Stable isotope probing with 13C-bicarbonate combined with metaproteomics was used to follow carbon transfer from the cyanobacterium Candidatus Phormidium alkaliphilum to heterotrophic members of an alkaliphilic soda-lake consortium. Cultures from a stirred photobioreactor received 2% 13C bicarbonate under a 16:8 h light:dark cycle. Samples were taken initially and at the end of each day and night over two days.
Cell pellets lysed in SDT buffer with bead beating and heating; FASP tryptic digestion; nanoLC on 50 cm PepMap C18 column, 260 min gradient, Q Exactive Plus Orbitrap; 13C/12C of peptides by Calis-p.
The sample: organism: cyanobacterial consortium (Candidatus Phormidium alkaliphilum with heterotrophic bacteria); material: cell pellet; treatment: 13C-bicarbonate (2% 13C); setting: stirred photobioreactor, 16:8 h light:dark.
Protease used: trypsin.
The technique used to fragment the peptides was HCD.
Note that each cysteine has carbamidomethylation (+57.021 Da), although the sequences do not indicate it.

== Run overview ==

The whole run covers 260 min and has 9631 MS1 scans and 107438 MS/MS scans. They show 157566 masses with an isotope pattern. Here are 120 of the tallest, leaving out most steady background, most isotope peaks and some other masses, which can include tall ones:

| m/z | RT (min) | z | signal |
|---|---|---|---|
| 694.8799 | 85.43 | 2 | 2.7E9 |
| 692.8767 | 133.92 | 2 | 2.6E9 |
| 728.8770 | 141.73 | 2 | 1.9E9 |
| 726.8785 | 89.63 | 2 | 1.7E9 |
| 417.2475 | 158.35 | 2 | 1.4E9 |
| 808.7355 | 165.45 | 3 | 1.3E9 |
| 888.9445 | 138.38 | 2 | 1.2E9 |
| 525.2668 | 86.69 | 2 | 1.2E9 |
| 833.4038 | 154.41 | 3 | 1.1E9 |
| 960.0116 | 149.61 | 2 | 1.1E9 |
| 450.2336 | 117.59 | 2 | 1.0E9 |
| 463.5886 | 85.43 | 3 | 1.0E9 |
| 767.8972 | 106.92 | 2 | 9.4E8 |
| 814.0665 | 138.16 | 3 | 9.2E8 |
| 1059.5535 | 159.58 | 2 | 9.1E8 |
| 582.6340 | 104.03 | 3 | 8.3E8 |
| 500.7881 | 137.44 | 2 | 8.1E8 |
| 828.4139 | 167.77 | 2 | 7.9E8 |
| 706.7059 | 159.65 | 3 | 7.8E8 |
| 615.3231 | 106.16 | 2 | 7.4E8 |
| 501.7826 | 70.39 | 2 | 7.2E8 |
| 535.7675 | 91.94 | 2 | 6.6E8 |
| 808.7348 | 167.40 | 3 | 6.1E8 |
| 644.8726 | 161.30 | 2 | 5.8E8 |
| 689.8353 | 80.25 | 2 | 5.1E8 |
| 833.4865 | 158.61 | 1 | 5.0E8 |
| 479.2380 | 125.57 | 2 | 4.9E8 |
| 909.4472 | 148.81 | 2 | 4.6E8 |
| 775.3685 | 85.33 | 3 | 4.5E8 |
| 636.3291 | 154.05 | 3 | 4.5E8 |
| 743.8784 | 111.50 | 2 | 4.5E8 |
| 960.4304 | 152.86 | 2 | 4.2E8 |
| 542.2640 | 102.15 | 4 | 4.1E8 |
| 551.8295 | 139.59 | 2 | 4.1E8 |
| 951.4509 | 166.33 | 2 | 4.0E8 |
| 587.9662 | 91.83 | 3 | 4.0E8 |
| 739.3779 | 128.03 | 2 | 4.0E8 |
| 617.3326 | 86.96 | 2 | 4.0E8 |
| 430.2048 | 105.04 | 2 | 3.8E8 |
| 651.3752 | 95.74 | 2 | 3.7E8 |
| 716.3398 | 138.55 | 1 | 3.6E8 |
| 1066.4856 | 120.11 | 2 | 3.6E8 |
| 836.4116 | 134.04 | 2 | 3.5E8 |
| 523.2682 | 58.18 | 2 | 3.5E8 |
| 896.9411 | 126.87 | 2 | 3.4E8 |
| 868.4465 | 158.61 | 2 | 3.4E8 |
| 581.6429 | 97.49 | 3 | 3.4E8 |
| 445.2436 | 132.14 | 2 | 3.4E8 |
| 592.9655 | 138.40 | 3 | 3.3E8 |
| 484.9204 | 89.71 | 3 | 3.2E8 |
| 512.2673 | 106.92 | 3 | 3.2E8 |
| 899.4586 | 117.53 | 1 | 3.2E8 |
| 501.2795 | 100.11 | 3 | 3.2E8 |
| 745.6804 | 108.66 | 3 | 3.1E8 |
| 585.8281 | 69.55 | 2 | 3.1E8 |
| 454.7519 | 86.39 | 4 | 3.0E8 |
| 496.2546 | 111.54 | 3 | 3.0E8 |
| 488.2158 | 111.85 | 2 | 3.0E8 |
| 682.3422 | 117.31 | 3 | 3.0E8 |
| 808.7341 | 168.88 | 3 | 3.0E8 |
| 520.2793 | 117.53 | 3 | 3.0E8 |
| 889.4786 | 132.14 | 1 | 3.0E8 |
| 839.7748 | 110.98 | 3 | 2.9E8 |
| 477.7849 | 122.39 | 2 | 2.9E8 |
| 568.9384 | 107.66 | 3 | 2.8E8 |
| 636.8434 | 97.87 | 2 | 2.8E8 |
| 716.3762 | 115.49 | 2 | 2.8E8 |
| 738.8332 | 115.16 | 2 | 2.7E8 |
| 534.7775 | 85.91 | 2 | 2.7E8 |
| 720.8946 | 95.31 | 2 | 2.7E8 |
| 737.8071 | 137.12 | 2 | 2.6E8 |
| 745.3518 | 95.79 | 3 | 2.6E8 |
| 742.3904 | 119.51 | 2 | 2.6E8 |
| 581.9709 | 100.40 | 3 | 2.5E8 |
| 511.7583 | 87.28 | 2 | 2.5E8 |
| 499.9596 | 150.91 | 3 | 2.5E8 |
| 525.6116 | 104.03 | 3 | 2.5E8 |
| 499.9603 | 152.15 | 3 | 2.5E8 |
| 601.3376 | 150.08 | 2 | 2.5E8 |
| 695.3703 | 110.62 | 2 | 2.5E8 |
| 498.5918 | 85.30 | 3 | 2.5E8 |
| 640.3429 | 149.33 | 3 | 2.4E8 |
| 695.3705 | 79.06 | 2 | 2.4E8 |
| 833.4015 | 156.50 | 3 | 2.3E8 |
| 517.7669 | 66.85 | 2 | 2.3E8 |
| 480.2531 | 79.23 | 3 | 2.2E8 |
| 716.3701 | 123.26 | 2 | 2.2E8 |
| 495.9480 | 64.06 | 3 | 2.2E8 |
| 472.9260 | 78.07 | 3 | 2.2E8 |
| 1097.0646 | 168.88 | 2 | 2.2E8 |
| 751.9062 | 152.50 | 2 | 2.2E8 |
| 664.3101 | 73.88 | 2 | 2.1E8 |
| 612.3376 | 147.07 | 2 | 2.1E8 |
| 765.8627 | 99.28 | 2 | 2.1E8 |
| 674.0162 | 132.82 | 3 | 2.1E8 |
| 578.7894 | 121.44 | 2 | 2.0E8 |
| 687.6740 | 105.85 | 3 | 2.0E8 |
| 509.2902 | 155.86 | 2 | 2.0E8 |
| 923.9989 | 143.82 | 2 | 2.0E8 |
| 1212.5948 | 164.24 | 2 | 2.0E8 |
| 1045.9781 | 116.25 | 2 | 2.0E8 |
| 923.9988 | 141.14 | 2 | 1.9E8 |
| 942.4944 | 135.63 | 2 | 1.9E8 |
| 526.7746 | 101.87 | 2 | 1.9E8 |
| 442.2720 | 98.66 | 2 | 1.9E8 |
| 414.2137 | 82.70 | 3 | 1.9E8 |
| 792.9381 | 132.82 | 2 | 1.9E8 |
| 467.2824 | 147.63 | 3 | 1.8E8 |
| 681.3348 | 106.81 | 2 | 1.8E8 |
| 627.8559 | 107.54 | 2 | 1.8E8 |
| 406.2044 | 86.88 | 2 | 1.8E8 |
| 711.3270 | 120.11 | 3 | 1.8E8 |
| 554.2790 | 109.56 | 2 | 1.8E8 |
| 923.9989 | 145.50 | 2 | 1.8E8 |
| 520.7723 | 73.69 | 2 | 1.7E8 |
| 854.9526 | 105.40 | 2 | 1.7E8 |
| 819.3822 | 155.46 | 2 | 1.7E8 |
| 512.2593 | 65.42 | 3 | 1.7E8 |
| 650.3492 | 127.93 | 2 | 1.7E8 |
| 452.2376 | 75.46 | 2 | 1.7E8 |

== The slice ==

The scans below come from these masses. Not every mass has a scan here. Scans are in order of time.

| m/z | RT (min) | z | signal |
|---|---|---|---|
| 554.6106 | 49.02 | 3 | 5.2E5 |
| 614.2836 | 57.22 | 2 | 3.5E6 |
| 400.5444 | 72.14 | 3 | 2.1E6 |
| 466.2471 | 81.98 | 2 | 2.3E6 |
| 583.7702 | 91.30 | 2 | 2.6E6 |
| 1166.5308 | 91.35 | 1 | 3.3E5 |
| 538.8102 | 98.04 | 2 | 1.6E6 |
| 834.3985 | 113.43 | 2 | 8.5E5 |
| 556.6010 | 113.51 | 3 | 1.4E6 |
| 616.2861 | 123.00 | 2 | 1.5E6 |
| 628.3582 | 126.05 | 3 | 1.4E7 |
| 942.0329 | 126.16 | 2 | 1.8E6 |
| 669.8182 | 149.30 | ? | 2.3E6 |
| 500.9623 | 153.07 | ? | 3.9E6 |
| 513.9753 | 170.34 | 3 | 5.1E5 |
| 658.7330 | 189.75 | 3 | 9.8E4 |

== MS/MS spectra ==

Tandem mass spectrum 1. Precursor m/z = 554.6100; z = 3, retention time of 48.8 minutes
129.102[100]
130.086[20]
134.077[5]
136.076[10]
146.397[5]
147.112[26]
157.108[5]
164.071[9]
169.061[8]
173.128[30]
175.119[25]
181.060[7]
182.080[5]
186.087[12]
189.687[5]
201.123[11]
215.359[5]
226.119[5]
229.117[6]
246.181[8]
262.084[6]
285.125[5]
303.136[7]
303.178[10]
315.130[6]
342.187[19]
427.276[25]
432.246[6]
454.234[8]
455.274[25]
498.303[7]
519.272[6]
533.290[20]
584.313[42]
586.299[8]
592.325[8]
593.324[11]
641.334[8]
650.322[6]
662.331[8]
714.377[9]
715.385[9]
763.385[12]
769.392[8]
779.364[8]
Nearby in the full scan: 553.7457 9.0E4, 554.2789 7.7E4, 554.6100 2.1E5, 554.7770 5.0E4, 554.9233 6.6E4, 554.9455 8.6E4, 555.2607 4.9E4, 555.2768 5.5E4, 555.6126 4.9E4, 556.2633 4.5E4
Match: no peptide assigned

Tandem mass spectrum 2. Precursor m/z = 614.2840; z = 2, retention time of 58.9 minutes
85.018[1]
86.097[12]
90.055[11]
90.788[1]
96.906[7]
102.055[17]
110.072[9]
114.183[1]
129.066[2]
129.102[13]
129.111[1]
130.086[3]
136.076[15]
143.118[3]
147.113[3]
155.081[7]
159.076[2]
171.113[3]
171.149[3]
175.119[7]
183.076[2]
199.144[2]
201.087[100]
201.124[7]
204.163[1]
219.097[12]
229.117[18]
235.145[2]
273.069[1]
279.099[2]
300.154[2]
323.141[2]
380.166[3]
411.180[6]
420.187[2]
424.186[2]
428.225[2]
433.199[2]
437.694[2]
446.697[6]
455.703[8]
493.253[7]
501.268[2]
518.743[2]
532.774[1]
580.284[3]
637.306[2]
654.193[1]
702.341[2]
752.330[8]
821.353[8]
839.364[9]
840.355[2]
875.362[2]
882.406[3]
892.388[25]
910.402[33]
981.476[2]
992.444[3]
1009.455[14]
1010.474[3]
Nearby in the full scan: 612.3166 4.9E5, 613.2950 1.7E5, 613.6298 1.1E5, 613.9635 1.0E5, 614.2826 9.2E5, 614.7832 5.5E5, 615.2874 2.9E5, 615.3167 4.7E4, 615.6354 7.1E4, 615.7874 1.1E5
Match: ANHGLSGDSAVEA
Confidence: firm
Labelled peaks: y1 +A (90.055); y2 +E (219.097); b3 +ANH (323.141); b4 +G (380.166); b5 +L (493.253); b6 +S (580.284); b7 +G (637.306); b8 +D (752.330); b9 +S (839.364); b9++ (420.187); b10 +A (910.402); b10++ (455.703); b11 +V (1009.455); y2-H2O (201.087); y3-H2O (300.154); b9-H2O (821.353); b9-H2O++ (411.180); b10-H2O (892.388); b10-H2O++ (446.697); b11-NH3 (992.444); a10 (882.406); a11 (981.476); int(GL-CO) (143.118); int(SA) (159.076); int(GL) (171.113); int(LS) (201.124); int(VE) (229.117); L/I immonium (86.097); E immonium (102.055); H immonium (110.072)

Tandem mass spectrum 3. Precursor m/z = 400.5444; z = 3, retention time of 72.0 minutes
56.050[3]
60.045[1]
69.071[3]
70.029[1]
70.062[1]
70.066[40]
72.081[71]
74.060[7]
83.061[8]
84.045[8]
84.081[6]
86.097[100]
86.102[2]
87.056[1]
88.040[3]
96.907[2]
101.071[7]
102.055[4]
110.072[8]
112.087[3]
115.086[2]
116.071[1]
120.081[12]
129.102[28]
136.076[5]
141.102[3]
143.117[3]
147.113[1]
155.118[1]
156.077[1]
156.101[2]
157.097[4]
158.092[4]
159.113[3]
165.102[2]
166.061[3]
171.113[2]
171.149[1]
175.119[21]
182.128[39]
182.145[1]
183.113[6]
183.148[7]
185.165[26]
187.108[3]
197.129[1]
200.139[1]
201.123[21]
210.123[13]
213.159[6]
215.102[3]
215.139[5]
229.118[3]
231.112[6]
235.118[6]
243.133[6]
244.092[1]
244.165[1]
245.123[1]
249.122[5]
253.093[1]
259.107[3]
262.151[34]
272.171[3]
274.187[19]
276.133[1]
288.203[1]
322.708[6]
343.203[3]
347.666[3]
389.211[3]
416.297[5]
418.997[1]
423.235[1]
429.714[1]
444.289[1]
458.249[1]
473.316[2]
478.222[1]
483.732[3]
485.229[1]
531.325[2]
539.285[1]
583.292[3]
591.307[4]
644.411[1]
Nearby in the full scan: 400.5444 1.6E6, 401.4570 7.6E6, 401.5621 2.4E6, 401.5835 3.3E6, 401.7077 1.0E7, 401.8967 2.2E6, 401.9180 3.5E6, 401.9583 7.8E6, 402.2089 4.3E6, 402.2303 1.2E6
Match: VLEFQGHDVR
Confidence: tentative
Labelled peaks: y1 +R (175.119); y2 +V (274.187); y3 +D (389.211); y5 +GH (583.292); y7++ +FQ (429.714); b2 +VL (213.159); y1-NH3 (158.092); y6-NH3++ (347.666); y8-H2O++ (485.229); a2 (185.165); int(DV-CO) (187.108); int(DV) (215.102); int(LE-CO) (215.139); int(LE) (243.133); int(HD) (253.093); int(FQ) (276.133); V immonium (72.081); E-H2O immonium (84.045); L/I immonium (86.097); D immonium (88.040); Q immonium (101.071); E immonium (102.055); H immonium (110.072); R-NH3 immonium (112.087); F immonium (120.081)

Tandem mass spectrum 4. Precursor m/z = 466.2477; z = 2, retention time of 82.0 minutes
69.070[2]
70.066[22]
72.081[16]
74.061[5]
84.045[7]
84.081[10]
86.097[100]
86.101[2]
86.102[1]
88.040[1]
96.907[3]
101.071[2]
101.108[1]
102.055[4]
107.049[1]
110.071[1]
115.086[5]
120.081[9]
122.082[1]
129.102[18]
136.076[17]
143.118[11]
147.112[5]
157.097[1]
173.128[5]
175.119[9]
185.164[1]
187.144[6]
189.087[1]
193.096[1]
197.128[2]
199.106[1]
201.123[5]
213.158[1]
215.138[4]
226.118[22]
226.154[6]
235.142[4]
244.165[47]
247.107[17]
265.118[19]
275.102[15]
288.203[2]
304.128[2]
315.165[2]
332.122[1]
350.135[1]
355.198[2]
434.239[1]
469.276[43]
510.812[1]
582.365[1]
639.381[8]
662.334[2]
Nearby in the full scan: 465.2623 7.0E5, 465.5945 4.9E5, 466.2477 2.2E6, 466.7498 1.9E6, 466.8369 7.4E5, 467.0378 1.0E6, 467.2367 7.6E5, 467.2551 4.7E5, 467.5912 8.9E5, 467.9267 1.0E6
Match: EYGLPQPK
Confidence: good
Labelled peaks: y1 +K (147.112); y2 +P (244.165); y4 +PQ (469.276); y4++ (235.142); y5 +L (582.365); y6 +G (639.381); b3 +EYG (350.135); y1-H2O (129.102); y2-H2O (226.154); y3-NH3 (355.198); b2-H2O (275.102); b3-H2O (332.122); a1 (102.055); a2 (265.118); int(PQ) (226.118); P immonium (70.066); E-H2O immonium (84.045); K-NH3 immonium (84.081); L/I immonium (86.097); Q immonium (101.071); K immonium (101.108); Y immonium (136.076)

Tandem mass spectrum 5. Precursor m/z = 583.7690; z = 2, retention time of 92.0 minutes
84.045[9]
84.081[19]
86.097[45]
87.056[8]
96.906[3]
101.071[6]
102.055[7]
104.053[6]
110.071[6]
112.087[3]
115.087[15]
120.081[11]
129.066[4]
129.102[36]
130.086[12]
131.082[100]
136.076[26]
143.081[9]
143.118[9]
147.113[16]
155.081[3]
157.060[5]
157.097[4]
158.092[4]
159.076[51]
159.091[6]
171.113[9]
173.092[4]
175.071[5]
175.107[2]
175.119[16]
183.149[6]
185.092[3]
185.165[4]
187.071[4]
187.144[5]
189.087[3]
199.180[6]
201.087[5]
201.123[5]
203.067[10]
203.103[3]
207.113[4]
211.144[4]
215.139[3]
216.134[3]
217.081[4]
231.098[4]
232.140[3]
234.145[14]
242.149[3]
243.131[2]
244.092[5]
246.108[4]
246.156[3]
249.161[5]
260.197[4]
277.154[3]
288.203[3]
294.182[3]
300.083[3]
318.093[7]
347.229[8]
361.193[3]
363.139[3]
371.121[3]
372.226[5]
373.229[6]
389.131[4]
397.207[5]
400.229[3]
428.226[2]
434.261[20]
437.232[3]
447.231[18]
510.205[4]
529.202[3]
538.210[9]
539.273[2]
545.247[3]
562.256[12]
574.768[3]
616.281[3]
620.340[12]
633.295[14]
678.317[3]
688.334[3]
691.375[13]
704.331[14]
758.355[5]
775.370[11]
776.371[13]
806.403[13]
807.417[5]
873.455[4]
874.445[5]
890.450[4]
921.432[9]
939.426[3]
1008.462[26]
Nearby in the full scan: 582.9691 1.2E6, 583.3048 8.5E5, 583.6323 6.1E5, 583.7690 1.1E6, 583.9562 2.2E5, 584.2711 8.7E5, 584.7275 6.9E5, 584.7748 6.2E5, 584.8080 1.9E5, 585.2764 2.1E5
Match: SASDDAWSSLK
Confidence: firm
Labelled peaks: y1 +K (147.113); y2 +L (260.197); y3 +S (347.229); y4 +S (434.261); y5 +W (620.340); y6 +A (691.375); y7 +D (806.403); y8 +D (921.432); y9 +S (1008.462); b2 +SA (159.076); b3 +S (246.108); y1-H2O (129.102); y1-NH3 (130.086); a2 (131.082); precursor-H2O++ (574.768); int(SDD-H2O) (300.083); int(SDD) (318.093); int(ASDD) (389.131); K-NH3 immonium (84.081); L/I immonium (86.097); W immonium (159.091)
Likely also present: MKTPLTEAVAAADSQGR (3+), giving y1 (175.119); y2 (232.140); b3 (361.193); y4 (447.231); y5 (562.256); y6 (633.295); y7 (704.331); y8 (775.370)

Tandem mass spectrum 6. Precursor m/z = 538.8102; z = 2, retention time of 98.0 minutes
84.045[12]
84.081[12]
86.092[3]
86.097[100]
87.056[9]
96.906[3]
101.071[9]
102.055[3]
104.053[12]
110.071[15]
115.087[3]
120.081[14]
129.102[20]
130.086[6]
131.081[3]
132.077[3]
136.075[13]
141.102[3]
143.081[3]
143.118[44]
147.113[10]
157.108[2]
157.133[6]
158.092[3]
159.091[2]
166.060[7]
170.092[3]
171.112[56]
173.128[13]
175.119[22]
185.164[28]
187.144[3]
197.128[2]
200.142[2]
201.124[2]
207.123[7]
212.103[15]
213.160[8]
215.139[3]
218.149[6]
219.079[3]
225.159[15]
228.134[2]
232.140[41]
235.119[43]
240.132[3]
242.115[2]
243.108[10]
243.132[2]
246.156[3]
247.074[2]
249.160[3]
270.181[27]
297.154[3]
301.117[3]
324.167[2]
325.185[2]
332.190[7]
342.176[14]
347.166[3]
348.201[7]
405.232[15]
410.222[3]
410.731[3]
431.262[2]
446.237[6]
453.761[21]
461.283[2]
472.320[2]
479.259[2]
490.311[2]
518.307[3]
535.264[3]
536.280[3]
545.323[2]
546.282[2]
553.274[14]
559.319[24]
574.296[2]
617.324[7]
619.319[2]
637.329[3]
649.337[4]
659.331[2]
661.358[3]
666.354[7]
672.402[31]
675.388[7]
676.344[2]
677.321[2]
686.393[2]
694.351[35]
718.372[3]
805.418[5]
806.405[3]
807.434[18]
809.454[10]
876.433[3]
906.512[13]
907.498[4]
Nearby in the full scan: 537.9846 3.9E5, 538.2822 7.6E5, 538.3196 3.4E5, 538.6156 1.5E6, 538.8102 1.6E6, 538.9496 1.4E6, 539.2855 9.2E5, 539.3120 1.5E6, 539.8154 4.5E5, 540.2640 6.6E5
Match: VAVIGTGFGQK
Confidence: firm
Labelled peaks: y1 +K (147.113); y3 +GQ (332.190); y4 +F (479.259); y5 +G (536.280); y6 +T (637.329); y7 +G (694.351); y8 +I (807.434); b2 +VA (171.112); b3 +V (270.181); y1-H2O (129.102); y1-NH3 (130.086); y6-H2O (619.319); y7-H2O (676.344); y7-NH3 (677.321); a2 (143.118); Q-NH3 immonium (84.045); K-NH3 immonium (84.081); L/I immonium (86.097); Q immonium (101.071); F immonium (120.081)

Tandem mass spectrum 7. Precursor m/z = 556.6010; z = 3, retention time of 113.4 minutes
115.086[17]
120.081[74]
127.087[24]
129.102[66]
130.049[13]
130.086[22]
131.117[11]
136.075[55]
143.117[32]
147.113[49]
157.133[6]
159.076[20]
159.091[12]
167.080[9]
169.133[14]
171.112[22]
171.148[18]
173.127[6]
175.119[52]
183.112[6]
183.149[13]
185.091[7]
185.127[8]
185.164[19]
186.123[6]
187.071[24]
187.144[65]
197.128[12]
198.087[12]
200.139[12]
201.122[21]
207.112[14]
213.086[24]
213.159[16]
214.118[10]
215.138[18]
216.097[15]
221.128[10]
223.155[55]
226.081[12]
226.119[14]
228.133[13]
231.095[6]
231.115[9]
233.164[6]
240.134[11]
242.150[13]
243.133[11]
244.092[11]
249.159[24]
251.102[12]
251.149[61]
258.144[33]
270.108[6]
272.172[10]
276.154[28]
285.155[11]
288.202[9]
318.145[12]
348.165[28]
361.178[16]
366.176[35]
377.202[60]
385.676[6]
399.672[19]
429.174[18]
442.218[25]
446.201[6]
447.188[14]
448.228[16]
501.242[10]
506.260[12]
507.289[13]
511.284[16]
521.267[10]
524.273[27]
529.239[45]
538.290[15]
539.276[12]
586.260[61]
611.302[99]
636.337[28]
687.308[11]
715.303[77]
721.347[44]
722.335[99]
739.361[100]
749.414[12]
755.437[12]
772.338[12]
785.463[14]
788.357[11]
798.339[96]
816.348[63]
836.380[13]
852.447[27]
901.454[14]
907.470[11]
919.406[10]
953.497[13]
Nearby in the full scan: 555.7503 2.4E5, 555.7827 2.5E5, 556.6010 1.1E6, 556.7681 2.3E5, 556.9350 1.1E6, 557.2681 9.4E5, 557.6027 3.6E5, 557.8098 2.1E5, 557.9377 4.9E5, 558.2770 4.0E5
Match: unknown

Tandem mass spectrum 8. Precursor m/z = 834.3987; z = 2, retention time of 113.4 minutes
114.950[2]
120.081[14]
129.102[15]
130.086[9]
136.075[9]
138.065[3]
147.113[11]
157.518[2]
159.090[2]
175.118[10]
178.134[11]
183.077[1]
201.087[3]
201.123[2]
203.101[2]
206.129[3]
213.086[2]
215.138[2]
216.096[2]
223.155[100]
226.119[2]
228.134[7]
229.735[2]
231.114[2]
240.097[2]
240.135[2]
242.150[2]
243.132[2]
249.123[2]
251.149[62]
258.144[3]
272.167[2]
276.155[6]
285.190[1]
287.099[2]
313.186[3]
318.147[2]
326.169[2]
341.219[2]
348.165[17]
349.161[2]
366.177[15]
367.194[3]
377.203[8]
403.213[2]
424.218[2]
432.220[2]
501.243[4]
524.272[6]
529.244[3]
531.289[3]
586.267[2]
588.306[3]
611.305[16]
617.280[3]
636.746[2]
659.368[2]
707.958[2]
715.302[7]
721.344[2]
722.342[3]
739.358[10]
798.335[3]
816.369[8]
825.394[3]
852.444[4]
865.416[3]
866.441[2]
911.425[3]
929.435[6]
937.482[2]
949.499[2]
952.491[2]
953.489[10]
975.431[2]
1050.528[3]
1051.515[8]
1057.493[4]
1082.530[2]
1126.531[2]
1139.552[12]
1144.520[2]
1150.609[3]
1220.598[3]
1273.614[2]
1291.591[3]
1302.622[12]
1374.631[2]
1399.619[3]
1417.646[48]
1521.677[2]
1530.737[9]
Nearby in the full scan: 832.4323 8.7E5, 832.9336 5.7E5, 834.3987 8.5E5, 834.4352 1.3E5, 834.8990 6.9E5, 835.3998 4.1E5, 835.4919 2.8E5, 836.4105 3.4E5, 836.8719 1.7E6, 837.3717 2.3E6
Match: unassigned

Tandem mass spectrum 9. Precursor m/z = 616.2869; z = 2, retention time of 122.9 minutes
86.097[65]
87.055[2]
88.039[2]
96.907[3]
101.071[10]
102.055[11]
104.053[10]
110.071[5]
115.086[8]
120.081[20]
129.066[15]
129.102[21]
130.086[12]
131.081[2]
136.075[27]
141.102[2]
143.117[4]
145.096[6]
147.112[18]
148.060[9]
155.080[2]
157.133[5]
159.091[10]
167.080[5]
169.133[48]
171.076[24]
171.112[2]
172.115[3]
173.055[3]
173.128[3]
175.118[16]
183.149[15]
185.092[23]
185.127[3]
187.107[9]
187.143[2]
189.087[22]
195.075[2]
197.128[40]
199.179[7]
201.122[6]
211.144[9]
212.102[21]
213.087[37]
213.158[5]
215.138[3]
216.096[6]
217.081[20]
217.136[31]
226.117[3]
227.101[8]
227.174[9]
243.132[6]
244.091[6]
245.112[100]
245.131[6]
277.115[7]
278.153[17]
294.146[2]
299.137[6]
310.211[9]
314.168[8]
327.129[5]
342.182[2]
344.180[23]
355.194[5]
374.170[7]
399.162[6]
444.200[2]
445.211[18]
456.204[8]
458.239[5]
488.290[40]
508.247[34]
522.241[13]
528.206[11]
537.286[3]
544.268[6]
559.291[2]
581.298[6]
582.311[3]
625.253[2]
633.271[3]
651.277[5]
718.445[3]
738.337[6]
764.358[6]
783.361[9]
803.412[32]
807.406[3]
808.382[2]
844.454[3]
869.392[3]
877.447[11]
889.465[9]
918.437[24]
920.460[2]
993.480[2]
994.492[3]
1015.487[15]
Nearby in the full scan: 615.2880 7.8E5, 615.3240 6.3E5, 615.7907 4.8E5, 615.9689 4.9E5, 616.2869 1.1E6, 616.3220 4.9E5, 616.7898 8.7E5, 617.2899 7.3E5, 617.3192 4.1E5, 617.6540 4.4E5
Match: TDPDWEPIMK
Confidence: firm
Labelled peaks: y1 +K (147.112); y2 +M (278.153); y4 +PI (488.290); y6 +WE (803.412); y7 +D (918.437); y8 +P (1015.487); y8++ (508.247); b2 +TD (217.081); y1-H2O (129.102); y1-NH3 (130.086); a2 (189.087); int(PIM) (342.182); int(PDWE) (528.206); L/I immonium (86.097); D immonium (88.039); E immonium (102.055); M immonium (104.053); W immonium (159.091)

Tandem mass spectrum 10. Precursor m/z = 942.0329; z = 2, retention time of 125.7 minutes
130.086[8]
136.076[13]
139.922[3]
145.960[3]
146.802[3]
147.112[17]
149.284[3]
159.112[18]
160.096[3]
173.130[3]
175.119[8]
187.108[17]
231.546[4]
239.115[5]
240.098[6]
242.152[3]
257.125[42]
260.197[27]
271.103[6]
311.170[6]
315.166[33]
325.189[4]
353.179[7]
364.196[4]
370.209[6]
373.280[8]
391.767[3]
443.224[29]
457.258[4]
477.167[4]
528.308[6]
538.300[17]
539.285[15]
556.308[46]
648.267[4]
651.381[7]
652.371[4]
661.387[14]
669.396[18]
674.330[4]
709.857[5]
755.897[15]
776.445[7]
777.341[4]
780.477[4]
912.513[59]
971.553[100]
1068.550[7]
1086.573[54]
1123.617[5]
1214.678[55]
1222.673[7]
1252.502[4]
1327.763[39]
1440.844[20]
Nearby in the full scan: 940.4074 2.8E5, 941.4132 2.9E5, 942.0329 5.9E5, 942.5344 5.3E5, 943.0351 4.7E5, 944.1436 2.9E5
Match: SVQQLLKDPNVSNSLIK
Confidence: firm
Labelled peaks: y1 +K (147.112); y2 +I (260.197); y3 +L (373.280); y6 +SNS (661.387); y9 +PNV (971.553); y10 +D (1086.573); y11 +K (1214.678); y12 +L (1327.763); y13 +L (1440.844); b2 +SV (187.108); b3 +Q (315.166); b4 +Q (443.224); b5 +L (556.308); b6 +L (669.396); b8 +KD (912.513); b10 +PN (1123.617); b11 +V (1222.673); b14++ +SNS (755.897); y1-NH3 (130.086); y14-NH3++ (776.445); b5-H2O (538.300); b5-NH3 (539.285); b6-H2O (651.381); b6-NH3 (652.371); a2 (159.112); int(QL) (242.152); int(QQ) (257.125); int(PNV) (311.170); int(QQL) (370.209)

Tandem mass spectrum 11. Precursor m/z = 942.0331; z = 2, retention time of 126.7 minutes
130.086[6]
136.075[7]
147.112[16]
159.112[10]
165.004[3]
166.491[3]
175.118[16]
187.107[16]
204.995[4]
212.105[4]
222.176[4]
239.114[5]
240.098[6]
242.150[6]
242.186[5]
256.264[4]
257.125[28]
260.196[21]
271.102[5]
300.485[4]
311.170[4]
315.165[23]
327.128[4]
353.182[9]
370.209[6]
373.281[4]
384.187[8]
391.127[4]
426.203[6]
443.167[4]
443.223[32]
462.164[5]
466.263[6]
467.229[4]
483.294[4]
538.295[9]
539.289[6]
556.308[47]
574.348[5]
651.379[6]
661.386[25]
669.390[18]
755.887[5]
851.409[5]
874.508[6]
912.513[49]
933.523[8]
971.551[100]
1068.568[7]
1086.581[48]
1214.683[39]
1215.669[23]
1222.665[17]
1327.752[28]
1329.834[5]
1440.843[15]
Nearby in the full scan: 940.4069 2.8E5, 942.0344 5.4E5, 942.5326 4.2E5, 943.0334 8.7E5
Same precursor as scan 10. Shared peaks include scan 10's y2, y3, y6, y9, y10, y11, y12 and y13.
Match: SVQQLLKDPNVSNSLIK
Confidence: firm
Labelled peaks: y1 +K (147.112); y2 +I (260.196); y3 +L (373.281); y5 +NS (574.348); y6 +S (661.386); y8 +NV (874.508); y9 +P (971.551); y10 +D (1086.581); y11 +K (1214.683); y12 +L (1327.752); y13 +L (1440.843); b2 +SV (187.107); b3 +Q (315.165); b4 +Q (443.223); b5 +L (556.308); b6 +L (669.390); b8 +KD (912.513); b11 +PNV (1222.665); b14++ +SNS (755.887); y1-NH3 (130.086); y2-H2O (242.186); y10-H2O (1068.568); b4-NH3 (426.203); b5-H2O (538.295); b5-NH3 (539.289); b6-H2O (651.379); a2 (159.112); precursor-NH3++ (933.523); int(PN) (212.105); int(QL) (242.150); int(QQ) (257.125); int(PNV) (311.170); int(DPN) (327.128); int(QQL) (370.209); int(QQLL) (483.294)

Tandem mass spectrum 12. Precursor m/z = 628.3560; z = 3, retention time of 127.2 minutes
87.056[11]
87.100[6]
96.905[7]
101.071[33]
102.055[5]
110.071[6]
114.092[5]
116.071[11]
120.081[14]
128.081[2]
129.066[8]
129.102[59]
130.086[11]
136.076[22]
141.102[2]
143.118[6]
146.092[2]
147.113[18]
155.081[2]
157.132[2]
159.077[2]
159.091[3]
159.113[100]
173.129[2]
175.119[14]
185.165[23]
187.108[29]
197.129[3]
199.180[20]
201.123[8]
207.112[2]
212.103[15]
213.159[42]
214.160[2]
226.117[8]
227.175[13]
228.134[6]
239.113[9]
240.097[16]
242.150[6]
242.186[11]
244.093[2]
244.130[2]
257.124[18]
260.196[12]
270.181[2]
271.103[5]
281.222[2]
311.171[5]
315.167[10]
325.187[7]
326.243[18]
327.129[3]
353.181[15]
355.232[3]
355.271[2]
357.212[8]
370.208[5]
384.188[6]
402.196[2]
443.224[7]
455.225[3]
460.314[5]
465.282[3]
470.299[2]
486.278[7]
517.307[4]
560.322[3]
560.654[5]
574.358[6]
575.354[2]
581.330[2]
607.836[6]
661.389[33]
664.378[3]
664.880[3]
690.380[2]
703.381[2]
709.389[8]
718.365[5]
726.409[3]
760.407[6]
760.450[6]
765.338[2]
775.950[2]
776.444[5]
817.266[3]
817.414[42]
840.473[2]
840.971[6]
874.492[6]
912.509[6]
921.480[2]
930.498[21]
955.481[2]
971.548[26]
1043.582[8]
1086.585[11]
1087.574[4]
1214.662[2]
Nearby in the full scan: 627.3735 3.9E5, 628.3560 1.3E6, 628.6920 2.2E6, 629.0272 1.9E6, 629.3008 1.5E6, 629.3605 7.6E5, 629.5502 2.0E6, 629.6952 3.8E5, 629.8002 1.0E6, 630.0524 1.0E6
Same neutral mass as scan 10, in a different charge state, but 2 min later. The peaks in common include that scan's b4, b8, y1, y2, y6, y9, y10 and y11.
Match: SVQQLLKDPNVSNSLIK
Confidence: firm
Labelled peaks: y1 +K (147.113); y2 +I (260.196); y4 +SL (460.314); y5 +N (574.358); y6 +S (661.389); y7 +V (760.450); y8 +N (874.492); y9 +P (971.548); y9++ (486.278); y10 +D (1086.585); y11 +K (1214.662); y11++ (607.836); y12++ +L (664.378); b2 +SV (187.108); b3 +Q (315.167); b4 +Q (443.224); b8 (912.509); y1-H2O (129.102); y1-NH3 (130.086); y2-H2O (242.186); y3-H2O (355.271); y14-H2O++ (775.950); y14-NH3++ (776.444); y15-NH3++ (840.473); b13-H2O++ (703.381); a2 (159.113); int(PNV) (311.171); int(DPN) (327.129); int(QLL) (355.232); int(LKD) (357.212); int(QQL) (370.208); int(SNSL) (402.196); int(KDPN) (455.225); int(LLKD) (470.299); N immonium (87.056); Q immonium (101.071); y12++ iso1 (664.880)

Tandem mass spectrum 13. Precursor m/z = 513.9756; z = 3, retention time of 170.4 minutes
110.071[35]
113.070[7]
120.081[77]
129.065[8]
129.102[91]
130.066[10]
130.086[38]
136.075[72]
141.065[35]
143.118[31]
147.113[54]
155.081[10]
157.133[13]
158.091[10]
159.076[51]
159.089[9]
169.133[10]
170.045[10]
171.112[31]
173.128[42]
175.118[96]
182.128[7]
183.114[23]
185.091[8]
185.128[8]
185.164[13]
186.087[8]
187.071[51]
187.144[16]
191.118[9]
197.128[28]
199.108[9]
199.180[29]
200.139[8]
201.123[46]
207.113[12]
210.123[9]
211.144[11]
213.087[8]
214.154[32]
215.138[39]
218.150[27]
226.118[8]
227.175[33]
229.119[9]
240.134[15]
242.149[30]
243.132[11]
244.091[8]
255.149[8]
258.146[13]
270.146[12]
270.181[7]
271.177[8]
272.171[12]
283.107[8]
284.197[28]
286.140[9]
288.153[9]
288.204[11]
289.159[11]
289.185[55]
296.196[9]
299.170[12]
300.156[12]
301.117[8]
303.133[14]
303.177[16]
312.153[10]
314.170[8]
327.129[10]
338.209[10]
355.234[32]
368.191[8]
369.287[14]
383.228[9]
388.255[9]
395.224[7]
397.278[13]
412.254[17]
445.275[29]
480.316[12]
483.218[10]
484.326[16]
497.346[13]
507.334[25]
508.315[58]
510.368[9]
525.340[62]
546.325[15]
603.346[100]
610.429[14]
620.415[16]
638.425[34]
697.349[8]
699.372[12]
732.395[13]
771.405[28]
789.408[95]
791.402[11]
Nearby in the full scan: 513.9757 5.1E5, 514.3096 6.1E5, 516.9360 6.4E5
Match: none found

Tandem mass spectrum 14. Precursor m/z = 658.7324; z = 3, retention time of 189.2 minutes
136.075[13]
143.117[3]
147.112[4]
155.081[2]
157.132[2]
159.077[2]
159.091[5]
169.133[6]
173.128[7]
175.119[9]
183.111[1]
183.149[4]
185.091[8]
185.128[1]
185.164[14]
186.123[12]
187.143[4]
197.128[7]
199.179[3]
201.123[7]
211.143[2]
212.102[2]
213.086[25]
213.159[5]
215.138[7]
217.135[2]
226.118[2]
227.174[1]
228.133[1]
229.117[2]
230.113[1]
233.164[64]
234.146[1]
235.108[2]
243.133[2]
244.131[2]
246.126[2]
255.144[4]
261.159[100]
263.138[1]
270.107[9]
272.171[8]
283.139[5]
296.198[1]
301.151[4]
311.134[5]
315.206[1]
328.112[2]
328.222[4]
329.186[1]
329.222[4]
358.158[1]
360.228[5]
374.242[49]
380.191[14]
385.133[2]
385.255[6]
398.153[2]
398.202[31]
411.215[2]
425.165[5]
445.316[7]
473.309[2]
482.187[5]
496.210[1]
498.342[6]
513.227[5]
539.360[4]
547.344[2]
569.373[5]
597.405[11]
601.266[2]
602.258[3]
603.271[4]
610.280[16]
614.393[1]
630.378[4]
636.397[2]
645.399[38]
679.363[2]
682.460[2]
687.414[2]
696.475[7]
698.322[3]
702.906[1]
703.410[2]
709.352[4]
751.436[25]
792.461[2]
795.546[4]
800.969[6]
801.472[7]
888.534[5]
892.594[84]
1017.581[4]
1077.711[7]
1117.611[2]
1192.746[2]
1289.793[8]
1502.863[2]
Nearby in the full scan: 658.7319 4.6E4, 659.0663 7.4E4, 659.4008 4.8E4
Match: LFLVPDPEGKPVVVVLPR
Confidence: firm
Labelled peaks: y1 +R (175.119); y2 +P (272.171); y3 +L (385.255); y6 +VVV (682.460); y11 (1192.746); y12 +P (1289.793); y12++ (645.399); y13++ +D (702.906); y14++ +P (751.436); y15++ +V (800.969); b2 +LF (261.159); b3 +L (374.242); b4 +V (473.309); y2-NH3 (255.144); y12-H2O++ (636.397); y15-NH3++ (792.461); a2 (233.164); a4 (445.316); int(VP-CO) (169.133); int(LP-CO) (183.149); int(PD-CO) (185.091); int(LV-CO) (185.164); int(GK) (186.123); int(VP) (197.128); int(LP) (211.143); int(PD) (213.086); int(LV) (213.159); int(PVV) (296.198); int(FLV) (360.228); y13++ iso1 (703.410); y15++ iso1 (801.472)

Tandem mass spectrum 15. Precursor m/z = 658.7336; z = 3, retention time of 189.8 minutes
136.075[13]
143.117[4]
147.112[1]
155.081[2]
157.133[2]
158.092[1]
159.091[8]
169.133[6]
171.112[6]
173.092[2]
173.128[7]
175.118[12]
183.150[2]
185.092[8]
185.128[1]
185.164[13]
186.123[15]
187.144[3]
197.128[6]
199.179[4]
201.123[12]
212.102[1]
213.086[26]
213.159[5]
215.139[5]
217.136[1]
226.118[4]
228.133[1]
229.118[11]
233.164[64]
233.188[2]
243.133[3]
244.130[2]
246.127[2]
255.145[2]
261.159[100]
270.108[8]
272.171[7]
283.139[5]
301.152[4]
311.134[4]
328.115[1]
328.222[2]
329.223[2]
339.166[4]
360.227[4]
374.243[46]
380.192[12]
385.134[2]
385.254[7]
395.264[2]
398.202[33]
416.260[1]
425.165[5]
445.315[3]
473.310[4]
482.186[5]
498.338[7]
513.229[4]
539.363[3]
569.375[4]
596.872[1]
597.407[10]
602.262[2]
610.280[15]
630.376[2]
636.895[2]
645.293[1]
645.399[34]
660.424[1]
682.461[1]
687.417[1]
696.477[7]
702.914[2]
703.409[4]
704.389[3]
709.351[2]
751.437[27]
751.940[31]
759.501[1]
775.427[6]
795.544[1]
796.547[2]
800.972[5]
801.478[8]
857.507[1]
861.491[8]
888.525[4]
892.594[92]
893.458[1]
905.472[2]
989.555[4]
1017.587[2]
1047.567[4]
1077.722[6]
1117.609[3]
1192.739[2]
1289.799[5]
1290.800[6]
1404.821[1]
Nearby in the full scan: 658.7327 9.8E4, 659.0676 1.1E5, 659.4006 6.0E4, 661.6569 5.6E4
Same precursor as scan 14. Shared peaks include scan 14's y3, y6, y11, y12, y12++, y13++, y14++ and y15++.
Match: LFLVPDPEGKPVVVVLPR
Confidence: firm
Labelled peaks: y1 +R (175.118); y2 +P (272.171); y3 +L (385.254); y6 +VVV (682.461); y11 (1192.739); y11++ (596.872); y12 +P (1289.799); y12++ (645.399); y13 +D (1404.821); y13++ (702.914); y14++ +P (751.437); y15++ +V (800.972); y16++ +L (857.507); b2 +LF (261.159); b3 +L (374.243); b4 +V (473.310); y1-NH3 (158.092); y2-NH3 (255.145); a2 (233.164); a4 (445.315); int(FLV) (360.227); int(PVVV) (395.264); y14++ iso1 (751.940); y15++ iso1 (801.478); y12 iso1 (1290.800)

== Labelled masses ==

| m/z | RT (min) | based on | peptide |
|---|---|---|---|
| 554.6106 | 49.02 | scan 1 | unassigned |
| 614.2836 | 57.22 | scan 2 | ANHGLSGDSAVEA |
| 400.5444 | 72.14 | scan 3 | VLEFQGHDVR (uncertain) |
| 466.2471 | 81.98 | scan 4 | EYGLPQPK |
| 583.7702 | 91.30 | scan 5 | SASDDAWSSLK |
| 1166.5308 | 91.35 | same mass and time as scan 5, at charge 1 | SASDDAWSSLK |
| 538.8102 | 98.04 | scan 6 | VAVIGTGFGQK |
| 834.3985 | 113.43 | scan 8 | unassigned |
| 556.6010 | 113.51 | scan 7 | unassigned |
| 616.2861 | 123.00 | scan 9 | TDPDWEPIMK |
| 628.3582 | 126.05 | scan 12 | SVQQLLKDPNVSNSLIK |
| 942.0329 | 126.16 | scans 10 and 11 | SVQQLLKDPNVSNSLIK |
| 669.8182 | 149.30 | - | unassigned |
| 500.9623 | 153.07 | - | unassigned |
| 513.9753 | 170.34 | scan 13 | unassigned |
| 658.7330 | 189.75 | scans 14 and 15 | LFLVPDPEGKPVVVVLPR |